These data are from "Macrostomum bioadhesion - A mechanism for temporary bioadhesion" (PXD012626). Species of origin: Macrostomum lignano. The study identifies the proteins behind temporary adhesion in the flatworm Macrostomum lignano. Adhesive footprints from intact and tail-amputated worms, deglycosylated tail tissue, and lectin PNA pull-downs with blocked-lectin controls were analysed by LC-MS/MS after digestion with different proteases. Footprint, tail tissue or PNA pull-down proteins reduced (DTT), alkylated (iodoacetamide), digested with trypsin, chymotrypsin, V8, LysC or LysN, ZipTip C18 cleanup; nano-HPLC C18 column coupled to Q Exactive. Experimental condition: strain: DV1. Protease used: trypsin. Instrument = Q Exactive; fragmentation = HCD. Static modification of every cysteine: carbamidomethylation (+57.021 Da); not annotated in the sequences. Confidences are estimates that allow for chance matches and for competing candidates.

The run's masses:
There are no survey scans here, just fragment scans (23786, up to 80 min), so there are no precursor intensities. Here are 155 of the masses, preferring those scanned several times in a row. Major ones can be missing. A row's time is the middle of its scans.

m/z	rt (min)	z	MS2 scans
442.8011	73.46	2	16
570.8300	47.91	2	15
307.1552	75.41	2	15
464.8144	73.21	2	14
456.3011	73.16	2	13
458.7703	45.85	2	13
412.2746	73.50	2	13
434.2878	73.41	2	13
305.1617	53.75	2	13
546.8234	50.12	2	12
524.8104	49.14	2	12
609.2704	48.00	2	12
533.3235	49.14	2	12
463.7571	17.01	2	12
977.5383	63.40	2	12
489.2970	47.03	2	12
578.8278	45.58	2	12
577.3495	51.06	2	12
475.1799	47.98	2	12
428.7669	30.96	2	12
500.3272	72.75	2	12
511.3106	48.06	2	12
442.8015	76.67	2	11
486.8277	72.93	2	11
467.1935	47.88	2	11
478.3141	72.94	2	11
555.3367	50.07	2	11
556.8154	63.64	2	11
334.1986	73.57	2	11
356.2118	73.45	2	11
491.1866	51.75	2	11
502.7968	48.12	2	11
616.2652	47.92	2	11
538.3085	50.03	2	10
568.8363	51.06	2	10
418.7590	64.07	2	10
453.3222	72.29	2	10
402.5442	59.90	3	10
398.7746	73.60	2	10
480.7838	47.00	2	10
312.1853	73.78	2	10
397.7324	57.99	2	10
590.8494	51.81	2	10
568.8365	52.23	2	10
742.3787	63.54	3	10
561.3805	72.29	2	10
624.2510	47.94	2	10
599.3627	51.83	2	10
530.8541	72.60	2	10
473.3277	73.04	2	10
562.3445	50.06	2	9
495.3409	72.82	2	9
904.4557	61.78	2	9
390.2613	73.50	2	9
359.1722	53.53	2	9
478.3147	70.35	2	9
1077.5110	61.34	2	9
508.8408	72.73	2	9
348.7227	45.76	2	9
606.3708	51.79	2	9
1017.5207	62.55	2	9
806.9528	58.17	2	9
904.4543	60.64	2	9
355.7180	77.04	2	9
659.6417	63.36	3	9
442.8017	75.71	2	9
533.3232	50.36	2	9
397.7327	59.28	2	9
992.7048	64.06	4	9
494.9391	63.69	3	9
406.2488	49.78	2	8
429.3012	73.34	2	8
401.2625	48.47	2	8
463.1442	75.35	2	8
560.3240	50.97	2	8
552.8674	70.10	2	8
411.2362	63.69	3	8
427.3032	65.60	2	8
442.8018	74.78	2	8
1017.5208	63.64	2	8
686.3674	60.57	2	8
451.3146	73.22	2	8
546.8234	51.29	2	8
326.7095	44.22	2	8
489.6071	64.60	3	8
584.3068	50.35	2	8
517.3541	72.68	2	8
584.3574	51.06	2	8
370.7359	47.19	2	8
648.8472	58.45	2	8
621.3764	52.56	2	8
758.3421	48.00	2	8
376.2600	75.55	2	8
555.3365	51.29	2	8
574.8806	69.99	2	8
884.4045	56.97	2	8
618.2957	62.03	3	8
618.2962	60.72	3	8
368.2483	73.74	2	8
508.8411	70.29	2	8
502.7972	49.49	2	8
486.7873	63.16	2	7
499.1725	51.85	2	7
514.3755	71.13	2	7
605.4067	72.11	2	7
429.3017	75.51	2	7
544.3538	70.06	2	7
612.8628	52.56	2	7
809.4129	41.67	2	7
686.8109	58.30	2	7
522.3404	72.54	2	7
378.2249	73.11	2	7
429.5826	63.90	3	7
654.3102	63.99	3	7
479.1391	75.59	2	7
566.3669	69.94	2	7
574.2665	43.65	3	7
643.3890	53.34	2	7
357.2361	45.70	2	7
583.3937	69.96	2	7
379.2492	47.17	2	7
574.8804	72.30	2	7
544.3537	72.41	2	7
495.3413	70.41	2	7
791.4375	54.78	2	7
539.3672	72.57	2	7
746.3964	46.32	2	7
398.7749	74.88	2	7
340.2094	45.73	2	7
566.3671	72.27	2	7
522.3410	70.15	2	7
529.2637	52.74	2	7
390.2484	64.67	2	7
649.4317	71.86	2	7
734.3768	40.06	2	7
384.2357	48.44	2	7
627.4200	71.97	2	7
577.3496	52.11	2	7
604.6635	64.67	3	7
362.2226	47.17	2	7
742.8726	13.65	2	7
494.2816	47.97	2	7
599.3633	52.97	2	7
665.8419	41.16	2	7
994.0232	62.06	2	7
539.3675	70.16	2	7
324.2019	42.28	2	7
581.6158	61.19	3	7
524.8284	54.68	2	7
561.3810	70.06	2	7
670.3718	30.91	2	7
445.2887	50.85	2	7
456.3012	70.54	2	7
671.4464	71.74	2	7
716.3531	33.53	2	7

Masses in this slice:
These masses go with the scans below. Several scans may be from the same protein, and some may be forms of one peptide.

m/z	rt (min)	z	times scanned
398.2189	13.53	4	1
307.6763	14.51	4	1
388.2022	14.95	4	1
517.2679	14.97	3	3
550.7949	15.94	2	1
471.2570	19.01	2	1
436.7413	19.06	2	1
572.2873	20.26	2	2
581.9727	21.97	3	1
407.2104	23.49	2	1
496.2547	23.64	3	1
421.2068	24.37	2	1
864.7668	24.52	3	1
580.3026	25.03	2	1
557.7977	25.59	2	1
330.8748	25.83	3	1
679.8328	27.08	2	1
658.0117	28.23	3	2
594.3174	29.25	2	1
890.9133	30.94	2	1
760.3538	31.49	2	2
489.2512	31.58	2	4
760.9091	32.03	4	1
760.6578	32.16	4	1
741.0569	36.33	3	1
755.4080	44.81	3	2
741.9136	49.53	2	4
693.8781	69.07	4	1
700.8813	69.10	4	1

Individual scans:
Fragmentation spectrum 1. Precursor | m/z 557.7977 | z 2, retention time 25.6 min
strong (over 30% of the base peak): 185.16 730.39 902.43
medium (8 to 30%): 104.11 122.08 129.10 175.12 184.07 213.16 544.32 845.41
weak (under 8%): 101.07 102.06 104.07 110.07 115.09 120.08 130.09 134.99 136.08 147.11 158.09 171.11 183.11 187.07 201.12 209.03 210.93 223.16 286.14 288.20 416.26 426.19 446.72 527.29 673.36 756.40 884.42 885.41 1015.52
Ion assignments:
175.12 → y(1)
288.20 → y(2)
416.26 → y(3)
544.32 → y(4)
673.36 → y(5)
730.39 → y(6)
845.41 → y(7)
902.43 → y(8)
1015.52 → y(9)
213.16 → b(2)
158.09 → y(1)-NH3
527.29 → y(4)-NH3
884.42 → y(8)-H2O
885.41 → y(8)-NH3
185.16 → a(2)
171.11 → internal-IG
187.07 → internal-GE
286.14 → internal-IGD
101.07 → immonium Q
102.06 → immonium E
Proposed sequence: VIGDGEQQLR - 99%

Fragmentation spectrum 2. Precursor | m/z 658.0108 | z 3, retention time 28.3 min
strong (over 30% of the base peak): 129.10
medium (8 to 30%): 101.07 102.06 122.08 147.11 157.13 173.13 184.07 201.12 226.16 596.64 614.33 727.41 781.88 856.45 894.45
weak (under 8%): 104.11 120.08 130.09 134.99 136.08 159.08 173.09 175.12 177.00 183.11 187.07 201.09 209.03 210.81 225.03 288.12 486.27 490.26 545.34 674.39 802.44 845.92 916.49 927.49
Ion assignments:
147.11 → y(1)
545.34 → y(4)
674.39 → y(5)
802.44 → y(6)
916.49 → y(7)
486.27 → b(4)
614.33 → b(5)
727.41 → b(6)
856.45 → b(7)
927.49 → b(8)
129.10 → y(1)-H2O
130.09 → y(1)-NH3
101.07 → immonium Q
102.06 → immonium E
Proposed sequence: TRVEQLEAENQELREK - 99%

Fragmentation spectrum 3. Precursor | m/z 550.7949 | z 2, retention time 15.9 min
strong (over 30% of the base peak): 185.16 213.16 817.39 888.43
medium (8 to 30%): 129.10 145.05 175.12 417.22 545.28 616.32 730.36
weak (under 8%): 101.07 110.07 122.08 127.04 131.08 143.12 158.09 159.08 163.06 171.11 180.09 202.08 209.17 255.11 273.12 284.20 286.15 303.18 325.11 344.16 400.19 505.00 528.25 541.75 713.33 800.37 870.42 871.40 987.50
Ion assignments:
175.12 → y(1)
303.18 → y(2)
417.22 → y(3)
545.28 → y(4)
616.32 → y(5)
730.36 → y(6)
817.39 → y(7)
888.43 → y(8)
987.50 → y(9)
213.16 → b(2)
284.20 → b(3)
158.09 → y(1)-NH3
286.15 → y(2)-NH3
400.19 → y(3)-NH3
528.25 → y(4)-NH3
713.33 → y(6)-NH3
800.37 → y(7)-NH3
870.42 → y(8)-H2O
871.40 → y(8)-NH3
185.16 → a(2)
131.08 → internal-AS-CO
143.12 → internal-VA-CO
159.08 → internal-AS
171.11 → internal-VA
202.08 → internal-SN
255.11 → internal-ASN-H2O
273.12 → internal-ASN
344.16 → internal-ASNA
101.07 → immonium Q
Proposed sequence: LVASNAQNQR - 99%

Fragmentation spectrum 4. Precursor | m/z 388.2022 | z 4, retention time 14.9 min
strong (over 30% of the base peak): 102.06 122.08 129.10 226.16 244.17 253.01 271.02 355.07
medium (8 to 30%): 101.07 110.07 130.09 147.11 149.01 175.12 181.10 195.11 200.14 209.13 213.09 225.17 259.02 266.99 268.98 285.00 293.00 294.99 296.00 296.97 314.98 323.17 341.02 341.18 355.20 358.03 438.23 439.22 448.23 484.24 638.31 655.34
Ion assignments:
147.11 → y(1)
244.17 → y(2)
655.34 → y(6)
226.16 → b(2)
341.18 → b(3)
438.23 → b(4)
638.31 → b(6)
448.23 → b(8) 2+
129.10 → y(1)-H2O
130.09 → y(1)-NH3
355.20 → y(3)-H2O
484.24 → y(4)-NH3
209.13 → b(2)-NH3
323.17 → b(3)-H2O
439.22 → b(8)-H2O 2+
101.07 → immonium Q
102.06 → immonium E
Proposed sequence: KPDPEAKEPGQEPK - 99%

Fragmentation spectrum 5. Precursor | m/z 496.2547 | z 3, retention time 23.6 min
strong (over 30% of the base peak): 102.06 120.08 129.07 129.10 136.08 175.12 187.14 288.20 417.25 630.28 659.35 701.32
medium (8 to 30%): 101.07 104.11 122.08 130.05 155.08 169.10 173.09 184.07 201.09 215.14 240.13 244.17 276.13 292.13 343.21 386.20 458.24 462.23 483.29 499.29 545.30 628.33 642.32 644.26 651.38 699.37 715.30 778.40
Ion assignments:
175.12 → y(1)
288.20 → y(2)
417.25 → y(3)
545.30 → y(4)
659.35 → y(5)
386.20 → b(3)
499.29 → b(4)
628.33 → b(5)
699.37 → b(6)
642.32 → y(5)-NH3
240.13 → b(2)-H2O
101.07 → immonium Q
102.06 → immonium E
Proposed sequence: KEQLEAENQELR - 99%

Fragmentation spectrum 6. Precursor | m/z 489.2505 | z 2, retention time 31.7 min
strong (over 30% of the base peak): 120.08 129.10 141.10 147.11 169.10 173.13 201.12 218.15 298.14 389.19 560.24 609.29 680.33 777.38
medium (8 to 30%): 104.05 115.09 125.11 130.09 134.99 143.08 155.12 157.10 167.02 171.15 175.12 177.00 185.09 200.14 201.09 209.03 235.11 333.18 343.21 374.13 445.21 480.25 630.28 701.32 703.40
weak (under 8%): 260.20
Ion assignments:
147.11 → y(1)
218.15 → y(2)
333.18 → y(3)
480.25 → y(4)
609.29 → y(5)
680.33 → y(6)
777.38 → y(7)
389.19 → y(7) 2+
201.12 → b(2)
129.10 → y(1)-H2O
130.09 → y(1)-NH3
200.14 → y(2)-H2O
173.13 → a(2)
141.10 → internal-PA-CO
157.10 → internal-SP-CO
169.10 → internal-PA
185.09 → internal-SP
201.09 → internal-AE
298.14 → internal-PAE
445.21 → internal-PAEF
560.24 → internal-PAEFD
120.08 → immonium F
Proposed sequence: LSPAEFDAK - 99%

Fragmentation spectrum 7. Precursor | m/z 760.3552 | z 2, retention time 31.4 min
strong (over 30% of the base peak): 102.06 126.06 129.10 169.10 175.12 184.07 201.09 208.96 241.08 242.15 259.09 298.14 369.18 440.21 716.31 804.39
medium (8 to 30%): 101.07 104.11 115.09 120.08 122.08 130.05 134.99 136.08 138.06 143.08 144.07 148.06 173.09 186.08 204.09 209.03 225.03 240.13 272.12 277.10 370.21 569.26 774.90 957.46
Ion assignments:
148.06 → y(1)
277.10 → y(2)
716.31 → y(7)
242.15 → b(2)
370.21 → b(3)
804.39 → b(7)
130.05 → y(1)-H2O
259.09 → y(2)-H2O
240.13 → internal-AAP
272.12 → internal-EAA
298.14 → internal-PAE
369.18 → internal-EAAP
440.21 → internal-PAEAA
569.26 → internal-PAEAAE
101.07 → immonium Q
102.06 → immonium E
136.08 → immonium Y
Proposed sequence: LQQYEAAPAEAAEE - 90%

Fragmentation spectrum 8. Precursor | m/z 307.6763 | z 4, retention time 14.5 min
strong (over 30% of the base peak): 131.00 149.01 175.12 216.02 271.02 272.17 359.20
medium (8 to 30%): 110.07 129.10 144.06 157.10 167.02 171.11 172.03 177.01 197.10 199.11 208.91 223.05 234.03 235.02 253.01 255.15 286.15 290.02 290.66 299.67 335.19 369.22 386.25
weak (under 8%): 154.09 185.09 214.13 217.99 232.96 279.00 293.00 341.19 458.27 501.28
Ion assignments:
175.12 → y(1)
272.17 → y(2)
199.11 → b(2)
255.15 → y(2)-NH3
171.11 → a(2)
Proposed sequence: TPLSATQRTPR - 35%

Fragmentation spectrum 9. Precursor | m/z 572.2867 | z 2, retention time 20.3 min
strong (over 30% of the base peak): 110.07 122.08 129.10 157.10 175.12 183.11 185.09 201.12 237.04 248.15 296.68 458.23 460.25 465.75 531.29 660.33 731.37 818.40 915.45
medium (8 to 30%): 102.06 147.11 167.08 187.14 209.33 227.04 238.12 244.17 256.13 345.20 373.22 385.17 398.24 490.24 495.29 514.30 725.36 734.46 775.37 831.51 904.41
Ion assignments:
175.12 → y(1)
373.22 → y(3)
460.25 → y(4)
531.29 → y(5)
660.33 → y(6)
731.37 → y(7)
818.40 → y(8)
915.45 → y(9)
458.23 → y(9) 2+
102.06 → a(1)
201.12 → a(2)
157.10 → internal-PS-CO
167.08 → internal-PS-H2O
185.09 → internal-PS
238.12 → internal-PSA-H2O
256.13 → internal-PSA
385.17 → internal-PSAE
Proposed sequence: EVPSAEASPTR - 99%

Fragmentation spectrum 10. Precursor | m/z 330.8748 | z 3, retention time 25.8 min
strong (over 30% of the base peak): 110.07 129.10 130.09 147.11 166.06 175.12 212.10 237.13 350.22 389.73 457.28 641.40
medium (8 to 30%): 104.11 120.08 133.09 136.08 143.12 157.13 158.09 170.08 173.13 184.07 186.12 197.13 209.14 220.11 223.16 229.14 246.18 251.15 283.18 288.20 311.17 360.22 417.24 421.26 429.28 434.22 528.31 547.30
Ion assignments:
147.11 → y(1)
246.18 → y(2)
360.22 → y(3)
457.28 → y(4)
229.14 → y(4) 2+
528.31 → y(5)
641.40 → y(6)
389.73 → y(7) 2+
350.22 → b(3)
129.10 → y(1)-H2O
130.09 → y(1)-NH3
209.14 → internal-VH-CO
212.10 → internal-PN
223.16 → internal-HL-CO
237.13 → internal-VH
251.15 → internal-HL
311.17 → internal-PNV
421.26 → internal-VHLA
110.07 → immonium H
Proposed sequence: IVHLAPNVK - 99%

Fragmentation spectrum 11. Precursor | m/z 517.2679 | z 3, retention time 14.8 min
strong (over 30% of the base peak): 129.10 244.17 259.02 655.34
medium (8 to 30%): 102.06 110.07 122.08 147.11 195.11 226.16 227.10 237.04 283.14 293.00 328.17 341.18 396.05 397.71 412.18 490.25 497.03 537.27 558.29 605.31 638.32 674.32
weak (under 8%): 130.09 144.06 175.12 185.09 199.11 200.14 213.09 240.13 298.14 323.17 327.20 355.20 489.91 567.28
The same neutral mass as scan 4, at another charge and at about the same time. Recurring here: that scan's b(2), b(3), b(6), y(1), y(2) and y(6).
Ion assignments:
147.11 → y(1)
244.17 → y(2)
558.29 → y(5)
655.34 → y(6)
328.17 → y(6) 2+
605.31 → y(11) 2+
226.16 → b(2)
341.18 → b(3)
567.28 → b(5)
638.32 → b(6)
129.10 → y(1)-H2O
130.09 → y(1)-NH3
355.20 → y(3)-H2O
323.17 → b(3)-H2O
283.14 → internal-PGQ
298.14 → internal-PEA
412.18 → internal-EPGQ
102.06 → immonium E
Proposed sequence: KPDPEAKEPGQEPK - 99%

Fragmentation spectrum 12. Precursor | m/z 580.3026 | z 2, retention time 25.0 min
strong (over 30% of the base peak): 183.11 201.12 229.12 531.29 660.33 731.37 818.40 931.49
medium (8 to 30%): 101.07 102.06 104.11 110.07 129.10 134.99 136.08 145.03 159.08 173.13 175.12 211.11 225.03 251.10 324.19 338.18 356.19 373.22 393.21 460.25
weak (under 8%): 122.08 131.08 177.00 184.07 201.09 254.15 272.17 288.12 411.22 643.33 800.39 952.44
Ion assignments:
175.12 → y(1)
373.22 → y(3)
460.25 → y(4)
531.29 → y(5)
660.33 → y(6)
731.37 → y(7)
818.40 → y(8)
931.49 → y(9)
229.12 → b(2)
356.19 → y(3)-NH3
800.39 → y(8)-H2O
211.11 → b(2)-H2O
324.19 → b(3)-H2O
411.22 → b(4)-H2O
102.06 → a(1)
201.12 → a(2)
131.08 → internal-SA-CO
159.08 → internal-SA
201.09 → internal-AE
288.12 → internal-SAE
Proposed sequence: EVLSAEASPTR - 99%

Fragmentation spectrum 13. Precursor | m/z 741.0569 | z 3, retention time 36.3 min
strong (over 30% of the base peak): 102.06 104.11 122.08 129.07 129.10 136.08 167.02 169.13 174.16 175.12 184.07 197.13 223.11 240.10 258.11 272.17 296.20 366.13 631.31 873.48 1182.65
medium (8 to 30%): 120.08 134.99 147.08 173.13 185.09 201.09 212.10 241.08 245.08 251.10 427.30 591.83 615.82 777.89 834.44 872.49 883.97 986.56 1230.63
Ion assignments:
631.31 → y(6)
872.49 → y(8)
1182.65 → y(11)
591.83 → y(11) 2+
777.89 → y(14) 2+
834.44 → y(15) 2+
883.97 → y(16) 2+
258.11 → b(2)
129.10 → y(1)-H2O
240.10 → b(2)-H2O
241.08 → b(2)-NH3
102.06 → a(1)
296.20 → internal-PVV
Proposed sequence: EQPVVINEEPNVKLPESNGK as its M+1 isotope - 90%

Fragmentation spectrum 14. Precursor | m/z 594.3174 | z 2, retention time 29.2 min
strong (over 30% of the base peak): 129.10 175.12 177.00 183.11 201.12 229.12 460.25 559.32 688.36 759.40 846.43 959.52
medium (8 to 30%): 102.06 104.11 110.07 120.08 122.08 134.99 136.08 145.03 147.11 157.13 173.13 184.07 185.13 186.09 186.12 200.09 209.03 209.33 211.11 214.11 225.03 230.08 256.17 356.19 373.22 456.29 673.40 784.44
Ion assignments:
175.12 → y(1)
373.22 → y(3)
460.25 → y(4)
559.32 → y(5)
688.36 → y(6)
759.40 → y(7)
846.43 → y(8)
959.52 → y(9)
229.12 → b(2)
356.19 → y(3)-NH3
211.11 → b(2)-H2O
102.06 → a(1)
201.12 → a(2)
Proposed sequence: EVLSAEVSPTR - 99%

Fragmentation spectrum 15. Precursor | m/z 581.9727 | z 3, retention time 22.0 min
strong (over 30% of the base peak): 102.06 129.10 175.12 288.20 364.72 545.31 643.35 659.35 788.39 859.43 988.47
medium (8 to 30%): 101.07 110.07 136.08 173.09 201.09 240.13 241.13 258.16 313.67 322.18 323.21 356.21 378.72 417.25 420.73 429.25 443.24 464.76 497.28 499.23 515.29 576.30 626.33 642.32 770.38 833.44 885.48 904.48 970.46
Relative to scan 5, the neutral mass is about 257.15 Da heavier. Shared peaks include that scan's y(1), y(2), y(3), y(4) and y(5). Moved by the same mass: that scan's b(3) to 643.35 (b(5) here), b(5) to 885.48 (b(7) here).
Ion assignments:
175.12 → y(1)
288.20 → y(2)
417.25 → y(3)
545.31 → y(4)
659.35 → y(5)
788.39 → y(6)
859.43 → y(7)
988.47 → y(8)
258.16 → b(2)
515.29 → b(4)
643.35 → b(5)
322.18 → b(5) 2+
378.72 → b(6) 2+
885.48 → b(7)
443.24 → b(7) 2+
642.32 → y(5)-NH3
770.38 → y(6)-H2O
970.46 → y(8)-H2O
241.13 → b(2)-NH3
497.28 → b(4)-H2O
626.33 → b(5)-NH3
313.67 → b(5)-NH3 2+
576.30 → prec-NH3 3+
173.09 → internal-EA-CO
201.09 → internal-EA
101.07 → immonium Q
102.06 → immonium E
Proposed sequence: TRKEQLEAENQELR - 99%

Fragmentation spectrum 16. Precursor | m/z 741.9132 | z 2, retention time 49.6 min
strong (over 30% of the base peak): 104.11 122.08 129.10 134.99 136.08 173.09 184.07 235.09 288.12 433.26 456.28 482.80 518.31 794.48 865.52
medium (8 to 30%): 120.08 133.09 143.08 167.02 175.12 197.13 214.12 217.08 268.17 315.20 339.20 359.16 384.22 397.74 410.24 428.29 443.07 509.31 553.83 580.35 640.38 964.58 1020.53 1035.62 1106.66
Ion assignments:
235.09 → y(2)
456.28 → b(4)
794.48 → b(8)
397.74 → b(8) 2+
865.52 → b(9)
433.26 → b(9) 2+
964.58 → b(10)
482.80 → b(10) 2+
1035.62 → b(11)
518.31 → b(11) 2+
1106.66 → b(12)
553.83 → b(12) 2+
217.08 → y(2)-H2O
288.12 → y(3)-H2O
359.16 → y(4)-H2O
509.31 → b(11)-H2O 2+
580.35 → b(13)-H2O 2+
315.20 → a(3)
428.29 → a(4)
143.08 → internal-AA
173.09 → internal-AT
197.13 → internal-PV
214.12 → internal-AAA
268.17 → internal-PVA
339.20 → internal-PVAA
410.24 → internal-PVAAA
Proposed sequence: KVDLPVAAAVAAAATD - 90%

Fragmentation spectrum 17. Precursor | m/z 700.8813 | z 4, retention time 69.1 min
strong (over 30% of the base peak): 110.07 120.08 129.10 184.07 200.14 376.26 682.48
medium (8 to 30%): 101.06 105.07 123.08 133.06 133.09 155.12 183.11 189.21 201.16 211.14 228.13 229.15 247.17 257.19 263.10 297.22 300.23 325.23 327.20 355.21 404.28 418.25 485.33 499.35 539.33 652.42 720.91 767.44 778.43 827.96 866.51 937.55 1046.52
Ion assignments:
355.21 → y(3)
539.33 → y(5)
652.42 → y(6)
767.44 → y(7)
866.51 → y(8)
937.55 → y(9)
720.91 → y(13) 2+
778.43 → y(14) 2+
827.96 → y(15) 2+
228.13 → b(2)
327.20 → b(3)
1046.52 → b(9)
129.10 → y(1)-H2O
200.14 → a(2)
110.07 → immonium H
120.08 → immonium F
Proposed sequence: NLVEKDFEAVVDFIDKAVDIAIHAK as its M+1 isotope - 99%

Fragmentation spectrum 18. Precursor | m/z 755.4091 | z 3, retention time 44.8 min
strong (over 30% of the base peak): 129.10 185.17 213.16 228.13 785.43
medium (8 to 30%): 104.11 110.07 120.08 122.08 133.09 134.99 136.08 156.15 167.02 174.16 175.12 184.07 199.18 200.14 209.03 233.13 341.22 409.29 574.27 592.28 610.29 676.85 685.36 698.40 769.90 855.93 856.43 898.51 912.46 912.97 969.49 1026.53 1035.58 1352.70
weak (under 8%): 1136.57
Ion assignments: none
Proposed sequence: no peptide assigned

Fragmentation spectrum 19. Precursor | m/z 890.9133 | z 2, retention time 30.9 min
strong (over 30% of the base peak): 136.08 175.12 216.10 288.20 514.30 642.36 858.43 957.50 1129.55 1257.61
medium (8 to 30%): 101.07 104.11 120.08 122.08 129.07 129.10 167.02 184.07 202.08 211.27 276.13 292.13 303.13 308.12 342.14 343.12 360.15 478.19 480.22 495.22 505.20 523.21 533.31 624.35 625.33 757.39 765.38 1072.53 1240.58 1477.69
Ion assignments:
175.12 → y(1)
288.20 → y(2)
514.30 → y(4)
642.36 → y(5)
757.39 → y(6)
858.43 → y(7)
957.50 → y(8)
1072.53 → y(9)
1129.55 → y(10)
1257.61 → y(11)
1477.69 → y(13)
216.10 → b(2)
303.13 → b(3)
360.15 → b(4)
523.21 → b(5)
624.35 → y(5)-H2O
625.33 → y(5)-NH3
1240.58 → y(11)-NH3
342.14 → b(4)-H2O
343.12 → b(4)-NH3
505.20 → b(5)-H2O
495.22 → a(5)
184.07 → internal-NS-H2O
202.08 → internal-NS
292.13 → internal-YQ
308.12 → internal-SGY
101.07 → immonium Q
136.08 → immonium Y
Proposed sequence: TNSGYQGDVTDQPELR as its M+1 isotope - 99%

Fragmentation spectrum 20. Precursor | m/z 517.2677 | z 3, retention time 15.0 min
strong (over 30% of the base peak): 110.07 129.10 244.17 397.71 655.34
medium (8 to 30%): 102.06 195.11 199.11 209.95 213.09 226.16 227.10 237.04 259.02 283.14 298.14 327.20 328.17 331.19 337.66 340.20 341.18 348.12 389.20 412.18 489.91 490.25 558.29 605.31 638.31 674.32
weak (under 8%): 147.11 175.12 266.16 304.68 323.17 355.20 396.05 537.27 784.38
The same precursor as scan 11 and at about the same time. Recurring here: scan 11's b(3), b(6), y(1), y(2), y(5), y(6), y(6) 2+ and y(11) 2+.
Ion assignments:
147.11 → y(1)
244.17 → y(2)
558.29 → y(5)
655.34 → y(6)
328.17 → y(6) 2+
784.38 → y(7)
605.31 → y(11) 2+
226.16 → b(2)
341.18 → b(3)
638.31 → b(6)
129.10 → y(1)-H2O
355.20 → y(3)-H2O
323.17 → b(3)-H2O
283.14 → internal-PGQ
298.14 → internal-PEA
412.18 → internal-EPGQ
102.06 → immonium E
Proposed sequence: KPDPEAKEPGQEPK - 99%

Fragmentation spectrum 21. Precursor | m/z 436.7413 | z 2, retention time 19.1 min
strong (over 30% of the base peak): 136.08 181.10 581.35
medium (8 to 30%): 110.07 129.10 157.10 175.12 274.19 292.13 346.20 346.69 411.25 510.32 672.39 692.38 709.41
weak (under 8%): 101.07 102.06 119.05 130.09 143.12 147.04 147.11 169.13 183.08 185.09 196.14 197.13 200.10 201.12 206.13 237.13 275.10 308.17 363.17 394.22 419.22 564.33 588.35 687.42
Ion assignments:
175.12 → y(1)
274.19 → y(2)
411.25 → y(3)
510.32 → y(4)
581.35 → y(5)
709.41 → y(6)
292.13 → b(2)
363.17 → b(3)
394.22 → y(3)-NH3
564.33 → y(5)-NH3
692.38 → y(6)-NH3
346.69 → y(6)-NH3 2+
275.10 → b(2)-NH3
200.10 → internal-QA
237.13 → internal-VH
308.17 → internal-AVH
101.07 → immonium Q
110.07 → immonium H
136.08 → immonium Y
Proposed sequence: YQAVHVR - 99%

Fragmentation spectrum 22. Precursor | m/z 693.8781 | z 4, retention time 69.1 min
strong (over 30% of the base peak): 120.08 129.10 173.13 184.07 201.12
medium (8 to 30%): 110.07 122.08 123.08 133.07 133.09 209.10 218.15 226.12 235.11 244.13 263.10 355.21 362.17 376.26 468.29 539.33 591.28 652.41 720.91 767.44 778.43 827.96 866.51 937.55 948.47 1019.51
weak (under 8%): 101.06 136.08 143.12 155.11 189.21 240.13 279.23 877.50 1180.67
Ion assignments:
218.15 → y(2)
355.21 → y(3)
468.29 → y(4)
539.33 → y(5)
652.41 → y(6)
767.44 → y(7)
866.51 → y(8)
937.55 → y(9)
1180.67 → y(11)
720.91 → y(13) 2+
778.43 → y(14) 2+
827.96 → y(15) 2+
877.50 → y(16) 2+
201.12 → b(2)
948.47 → b(8)
1019.51 → b(9)
129.10 → y(1)-H2O
173.13 → a(2)
209.10 → internal-HA
235.11 → internal-DF-CO
244.13 → internal-KD
263.10 → internal-DF
362.17 → internal-VDF
110.07 → immonium H
120.08 → immonium F
Proposed sequence: SLVEKDFEAVVDFIDKAVDIAIHAK - 99%

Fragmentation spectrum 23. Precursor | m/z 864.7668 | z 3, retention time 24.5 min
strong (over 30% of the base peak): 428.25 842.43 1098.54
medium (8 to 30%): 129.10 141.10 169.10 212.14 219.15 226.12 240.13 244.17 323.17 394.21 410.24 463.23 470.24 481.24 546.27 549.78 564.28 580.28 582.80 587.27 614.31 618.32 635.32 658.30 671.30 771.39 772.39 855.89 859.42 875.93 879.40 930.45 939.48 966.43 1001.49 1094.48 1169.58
Ion assignments:
244.17 → y(2)
428.25 → y(4)
614.31 → y(6)
772.39 → y(8)
859.42 → y(9)
930.45 → y(10)
1001.49 → y(11)
1098.54 → y(12)
549.78 → y(12) 2+
1169.58 → y(13)
875.93 → y(19) 2+
771.39 → b(7)
842.43 → b(8)
939.48 → b(9)
470.24 → b(9) 2+
582.80 → b(11) 2+
618.32 → b(12) 2+
129.10 → y(1)-H2O
410.24 → y(4)-H2O
141.10 → internal-AP-CO
169.10 → internal-AP
226.12 → internal-PQ
240.13 → internal-APA
323.17 → internal-PPQ
394.21 → internal-APPQ
481.24 → internal-PPQAS
Proposed sequence: LAAKEEEAPPQASTAPAASSAGEPSPK - 99%

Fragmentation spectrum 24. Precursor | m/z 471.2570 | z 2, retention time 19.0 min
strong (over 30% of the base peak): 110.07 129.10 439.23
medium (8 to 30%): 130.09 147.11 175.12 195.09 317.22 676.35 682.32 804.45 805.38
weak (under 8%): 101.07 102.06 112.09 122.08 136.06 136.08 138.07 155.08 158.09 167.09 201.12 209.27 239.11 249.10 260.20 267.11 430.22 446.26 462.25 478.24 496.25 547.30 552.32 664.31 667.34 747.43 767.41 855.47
Ion assignments:
147.11 → y(1)
260.20 → y(2)
317.22 → y(3)
446.26 → y(4)
747.43 → y(7)
804.45 → y(8)
195.09 → b(2)
496.25 → b(5)
682.32 → b(7)
129.10 → y(1)-H2O
130.09 → y(1)-NH3
478.24 → b(5)-H2O
664.31 → b(7)-H2O
167.09 → a(2)
462.25 → prec-H2O 2+
201.12 → internal-TV
102.06 → immonium E
110.07 → immonium H
Proposed sequence: HGTTVEGLK - 99%

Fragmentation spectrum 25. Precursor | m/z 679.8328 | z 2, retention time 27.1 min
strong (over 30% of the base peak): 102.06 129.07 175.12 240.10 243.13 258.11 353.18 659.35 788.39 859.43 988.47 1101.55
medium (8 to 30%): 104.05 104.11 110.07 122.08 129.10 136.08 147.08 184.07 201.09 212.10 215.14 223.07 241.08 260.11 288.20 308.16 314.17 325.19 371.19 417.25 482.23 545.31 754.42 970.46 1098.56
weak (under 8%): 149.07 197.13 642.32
Relative to scan 5, the neutral mass is about 128.09 Da lighter. The peaks in common include that scan's y(1), y(2), y(3), y(4) and y(5). Shifted by that mass: scan 5's b(3) to 258.11 (b(2) here), b(4) to 371.19 (b(3) here).
Ion assignments:
175.12 → y(1)
288.20 → y(2)
417.25 → y(3)
545.31 → y(4)
659.35 → y(5)
788.39 → y(6)
859.43 → y(7)
988.47 → y(8)
1101.55 → y(9)
258.11 → b(2)
371.19 → b(3)
642.32 → y(5)-NH3
970.46 → y(8)-H2O
240.10 → b(2)-H2O
241.08 → b(2)-NH3
353.18 → b(3)-H2O
482.23 → b(4)-H2O
102.06 → a(1)
201.09 → internal-EA
215.14 → internal-LE-CO
243.13 → internal-LE
314.17 → internal-LEA
Proposed sequence: EQLEAENQELR - 99%

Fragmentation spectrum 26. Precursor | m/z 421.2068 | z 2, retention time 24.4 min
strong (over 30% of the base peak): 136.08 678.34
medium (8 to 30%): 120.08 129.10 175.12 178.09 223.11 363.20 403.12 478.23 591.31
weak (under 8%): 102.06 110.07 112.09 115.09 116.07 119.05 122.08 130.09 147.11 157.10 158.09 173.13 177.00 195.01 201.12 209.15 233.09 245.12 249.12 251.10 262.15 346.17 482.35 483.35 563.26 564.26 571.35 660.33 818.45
Ion assignments:
175.12 → y(1)
262.15 → y(2)
363.20 → y(3)
478.23 → y(4)
591.31 → y(5)
678.34 → y(6)
251.10 → b(2)
158.09 → y(1)-NH3
245.12 → y(2)-NH3
660.33 → y(6)-H2O
233.09 → b(2)-H2O
346.17 → b(3)-H2O
223.11 → a(2)
173.13 → internal-SL-CO
201.12 → internal-SL
112.09 → immonium R-NH3
136.08 → immonium Y
Proposed sequence: YSLDTSR - 90%; else YSIDTSR - 5%
The I/L forms fit the peaks equally well.

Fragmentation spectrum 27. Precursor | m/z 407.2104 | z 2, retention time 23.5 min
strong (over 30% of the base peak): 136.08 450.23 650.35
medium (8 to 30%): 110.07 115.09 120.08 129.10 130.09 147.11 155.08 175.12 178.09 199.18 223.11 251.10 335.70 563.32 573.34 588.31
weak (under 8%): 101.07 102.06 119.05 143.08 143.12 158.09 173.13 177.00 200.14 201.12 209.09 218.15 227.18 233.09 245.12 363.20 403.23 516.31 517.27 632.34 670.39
Ion assignments:
175.12 → y(1)
363.20 → y(3)
450.23 → y(4)
563.32 → y(5)
650.35 → y(6)
251.10 → b(2)
158.09 → y(1)-NH3
245.12 → y(2)-NH3
632.34 → y(6)-H2O
233.09 → b(2)-H2O
223.11 → a(2)
173.13 → internal-SL-CO
201.12 → internal-SL
136.08 → immonium Y
Proposed sequence: YSLSTSR - 99%

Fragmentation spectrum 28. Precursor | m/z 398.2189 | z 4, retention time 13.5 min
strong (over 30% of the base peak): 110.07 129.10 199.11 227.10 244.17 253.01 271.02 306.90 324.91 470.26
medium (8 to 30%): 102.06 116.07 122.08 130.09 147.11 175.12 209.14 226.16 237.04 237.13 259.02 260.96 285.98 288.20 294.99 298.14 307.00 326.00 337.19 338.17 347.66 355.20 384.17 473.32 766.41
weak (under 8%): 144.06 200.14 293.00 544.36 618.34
Ion assignments:
147.11 → y(1)
244.17 → y(2)
470.26 → y(4)
618.34 → y(11) 2+
226.16 → b(2)
355.20 → b(3)
129.10 → y(1)-H2O
130.09 → y(1)-NH3
337.19 → b(3)-H2O
338.17 → b(3)-NH3
298.14 → internal-PEA
102.06 → immonium E
Proposed sequence: KPEPEAKKPDPEPK - 90%

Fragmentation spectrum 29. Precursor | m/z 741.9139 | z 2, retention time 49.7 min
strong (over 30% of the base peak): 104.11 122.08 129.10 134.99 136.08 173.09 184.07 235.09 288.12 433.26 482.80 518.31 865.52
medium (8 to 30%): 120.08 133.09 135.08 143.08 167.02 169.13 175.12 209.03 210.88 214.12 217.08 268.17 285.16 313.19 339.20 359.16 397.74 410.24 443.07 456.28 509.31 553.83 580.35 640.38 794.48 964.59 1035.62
The same precursor as scan 16 and at about the same time. The peaks in common include that scan's b(9), b(9) 2+, b(10), b(10) 2+, b(11), b(11) 2+, b(12) 2+ and y(2).
Ion assignments:
235.09 → y(2)
456.28 → b(4)
794.48 → b(8)
397.74 → b(8) 2+
865.52 → b(9)
433.26 → b(9) 2+
964.59 → b(10)
482.80 → b(10) 2+
1035.62 → b(11)
518.31 → b(11) 2+
553.83 → b(12) 2+
217.08 → y(2)-H2O
288.12 → y(3)-H2O
359.16 → y(4)-H2O
509.31 → b(11)-H2O 2+
580.35 → b(13)-H2O 2+
143.08 → internal-AA
173.09 → internal-AT
214.12 → internal-AAA
268.17 → internal-PVA
285.16 → internal-AAAA
313.19 → internal-VAAA
339.20 → internal-PVAA
410.24 → internal-PVAAA
Proposed sequence: KVDLPVAAAVAAAATD - 90%

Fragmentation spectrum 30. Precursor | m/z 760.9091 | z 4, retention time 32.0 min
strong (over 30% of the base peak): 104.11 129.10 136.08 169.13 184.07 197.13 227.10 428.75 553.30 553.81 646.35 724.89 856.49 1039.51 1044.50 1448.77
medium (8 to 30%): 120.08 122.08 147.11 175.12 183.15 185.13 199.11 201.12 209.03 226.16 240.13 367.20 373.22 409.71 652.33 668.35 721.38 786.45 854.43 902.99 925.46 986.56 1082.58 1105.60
Ion assignments:
147.11 → y(1)
646.35 → y(6)
856.49 → y(8)
428.75 → y(8) 2+
1082.58 → y(10)
1448.77 → y(14)
724.89 → y(14) 2+
902.99 → y(17) 2+
226.16 → b(2)
652.33 → b(6)
854.43 → b(8)
925.46 → b(9)
1039.51 → b(10)
129.10 → y(1)-H2O
367.20 → internal-PPTA
Proposed sequence: KPEPEATTANPVVEKPPTAPEPIANNVTK as its M+1 isotope - 90%

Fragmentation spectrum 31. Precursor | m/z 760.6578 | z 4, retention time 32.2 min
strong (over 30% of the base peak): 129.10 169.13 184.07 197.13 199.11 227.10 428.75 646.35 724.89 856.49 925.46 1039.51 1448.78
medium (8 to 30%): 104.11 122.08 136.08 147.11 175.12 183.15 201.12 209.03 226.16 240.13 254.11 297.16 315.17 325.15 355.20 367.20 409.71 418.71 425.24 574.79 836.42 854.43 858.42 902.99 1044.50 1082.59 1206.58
Ion assignments:
147.11 → y(1)
646.35 → y(6)
856.49 → y(8)
428.75 → y(8) 2+
1082.59 → y(10)
1448.78 → y(14)
724.89 → y(14) 2+
902.99 → y(17) 2+
226.16 → b(2)
355.20 → b(3)
854.43 → b(8)
925.46 → b(9)
1039.51 → b(10)
129.10 → y(1)-H2O
315.17 → y(6)-NH3 2+
836.42 → b(8)-H2O
418.71 → b(8)-H2O 2+
169.13 → internal-PV-CO
197.13 → internal-PV
199.11 → internal-PT
201.12 → internal-VT
227.10 → internal-PE
367.20 → internal-PPTA
425.24 → internal-PVVE
Proposed sequence: KPEPEATTANPVVEKPPTAPEPIANNVTK - 90%

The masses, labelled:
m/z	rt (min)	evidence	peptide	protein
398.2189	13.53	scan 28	KPEPEAKKPDPEPK	Uncharacterized protein (A0A267DVS2)
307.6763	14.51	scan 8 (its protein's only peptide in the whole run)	TPLSATQRTPR (only a guess)	Protein kinase domain-containing protein (A0A1I8JRV8), if the peptide is right (rests on one peptide)
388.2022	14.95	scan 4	KPDPEAKEPGQEPK	Uncharacterized protein (A0A267DVS2)
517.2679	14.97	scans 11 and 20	KPDPEAKEPGQEPK	Uncharacterized protein (A0A267DVS2)
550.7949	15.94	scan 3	LVASNAQNQR	Tyrosine specific protein phosphatases domain-containing protein (A0A267H562)
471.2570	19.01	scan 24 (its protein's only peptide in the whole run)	HGTTVEGLK	Acetyl-CoA acetyltransferase (A0A267H8V0) (rests on one peptide)
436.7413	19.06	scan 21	YQAVHVR	CSP domain-containing protein (A0A1I8I4A0)
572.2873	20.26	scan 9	EVPSAEASPTR	Uncharacterized protein (A0A267GD71)
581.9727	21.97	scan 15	TRKEQLEAENQELR	c-Myc-binding protein (A0A267DXN0)
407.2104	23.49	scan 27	YSLSTSR	a variant or close relative of Peptidase S1 domain-containing protein (A0A1I8GDB5)
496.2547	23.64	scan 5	KEQLEAENQELR	c-Myc-binding protein (A0A267DXN0)
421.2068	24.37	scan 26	YSLDTSR	Peptidase S1 domain-containing protein (A0A1I8GDB5)
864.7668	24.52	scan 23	LAAKEEEAPPQASTAPAASSAGEPSPK	Uncharacterized protein (A0A267DVS2)
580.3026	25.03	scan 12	EVLSAEASPTR	Uncharacterized protein (A0A267GD71)
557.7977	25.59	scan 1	VIGDGEQQLR	Tyrosine specific protein phosphatases domain-containing protein (A0A267H562)
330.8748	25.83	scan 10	IVHLAPNVK	CSP domain-containing protein (A0A1I8I4A0)
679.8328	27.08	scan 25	EQLEAENQELR	c-Myc-binding protein (A0A267DXN0)
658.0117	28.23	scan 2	TRVEQLEAENQELREK	a variant or close relative of c-Myc-binding protein (A0A267DXN0)
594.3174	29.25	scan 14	EVLSAEVSPTR	Uncharacterized protein (A0A267GD71)
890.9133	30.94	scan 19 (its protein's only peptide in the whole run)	TNSGYQGDVTDQPELR as its M+1 isotope	Cubilin (A0A267F135) (rests on one peptide)
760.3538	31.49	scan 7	LQQYEAAPAEAAEE	c-Myc-binding protein (A0A267DXN0)
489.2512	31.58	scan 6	LSPAEFDAK	Serine hydroxymethyltransferase (A0A1I8GMN5)
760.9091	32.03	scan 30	KPEPEATTANPVVEKPPTAPEPIANNVTK as its M+1 isotope	Uncharacterized protein (A0A267DVS2)
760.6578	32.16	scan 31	KPEPEATTANPVVEKPPTAPEPIANNVTK	Uncharacterized protein (A0A267DVS2)
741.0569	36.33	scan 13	EQPVVINEEPNVKLPESNGK as its M+1 isotope	Uncharacterized protein (A0A267DVS2)
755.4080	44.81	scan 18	unassigned	-
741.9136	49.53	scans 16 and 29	KVDLPVAAAVAAAATD	Uncharacterized protein (A0A267DVS2)
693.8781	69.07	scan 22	SLVEKDFEAVVDFIDKAVDIAIHAK	Serine hydroxymethyltransferase (A0A1I8GMN5)
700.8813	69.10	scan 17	NLVEKDFEAVVDFIDKAVDIAIHAK as its M+1 isotope	a variant or close relative of Serine hydroxymethyltransferase (A0A1I8GMN5)

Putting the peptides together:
- Scans 1 and 3: 2 peptides of Tyrosine specific protein phosphatases domain-containing protein (BOX15_Mlig014819g1, A0A267H562). These scans cover residues 11-20 and 40-49 of its 306 residues.
- Scans 2, 5, 7, 15 and 25: 5 peptides of c-Myc-binding protein (BOX15_Mlig003992g1, A0A267DXN0) or of its close relatives.
- Scans 4, 11, 13, 16, 20, 23, 28, 29, 30 and 31: 6 peptides of Uncharacterized protein (BOX15_Mlig010688g1, A0A267DVS2). These scans cover residues 21-47, 135-148, 156-198, 238-257 and 305-320 of its 320 residues.
- Scans 6, 17 and 22: 3 peptides of Serine hydroxymethyltransferase (A0A1I8GMN5) or of its close relatives.
- Scans 9, 12 and 14: 3 peptides of Uncharacterized protein (BOX15_Mlig001789g8, A0A267GD71). These scans cover residues 13-23, 35-45 and 57-67 of its 67 residues.
- Scans 10 and 21: 2 peptides of CSP domain-containing protein (A0A1I8I4A0). These scans cover residues 113-128 of its 138 residues.
- Scans 26 and 27: 2 peptides of Peptidase S1 domain-containing protein (A0A1I8GDB5) or of its close relatives.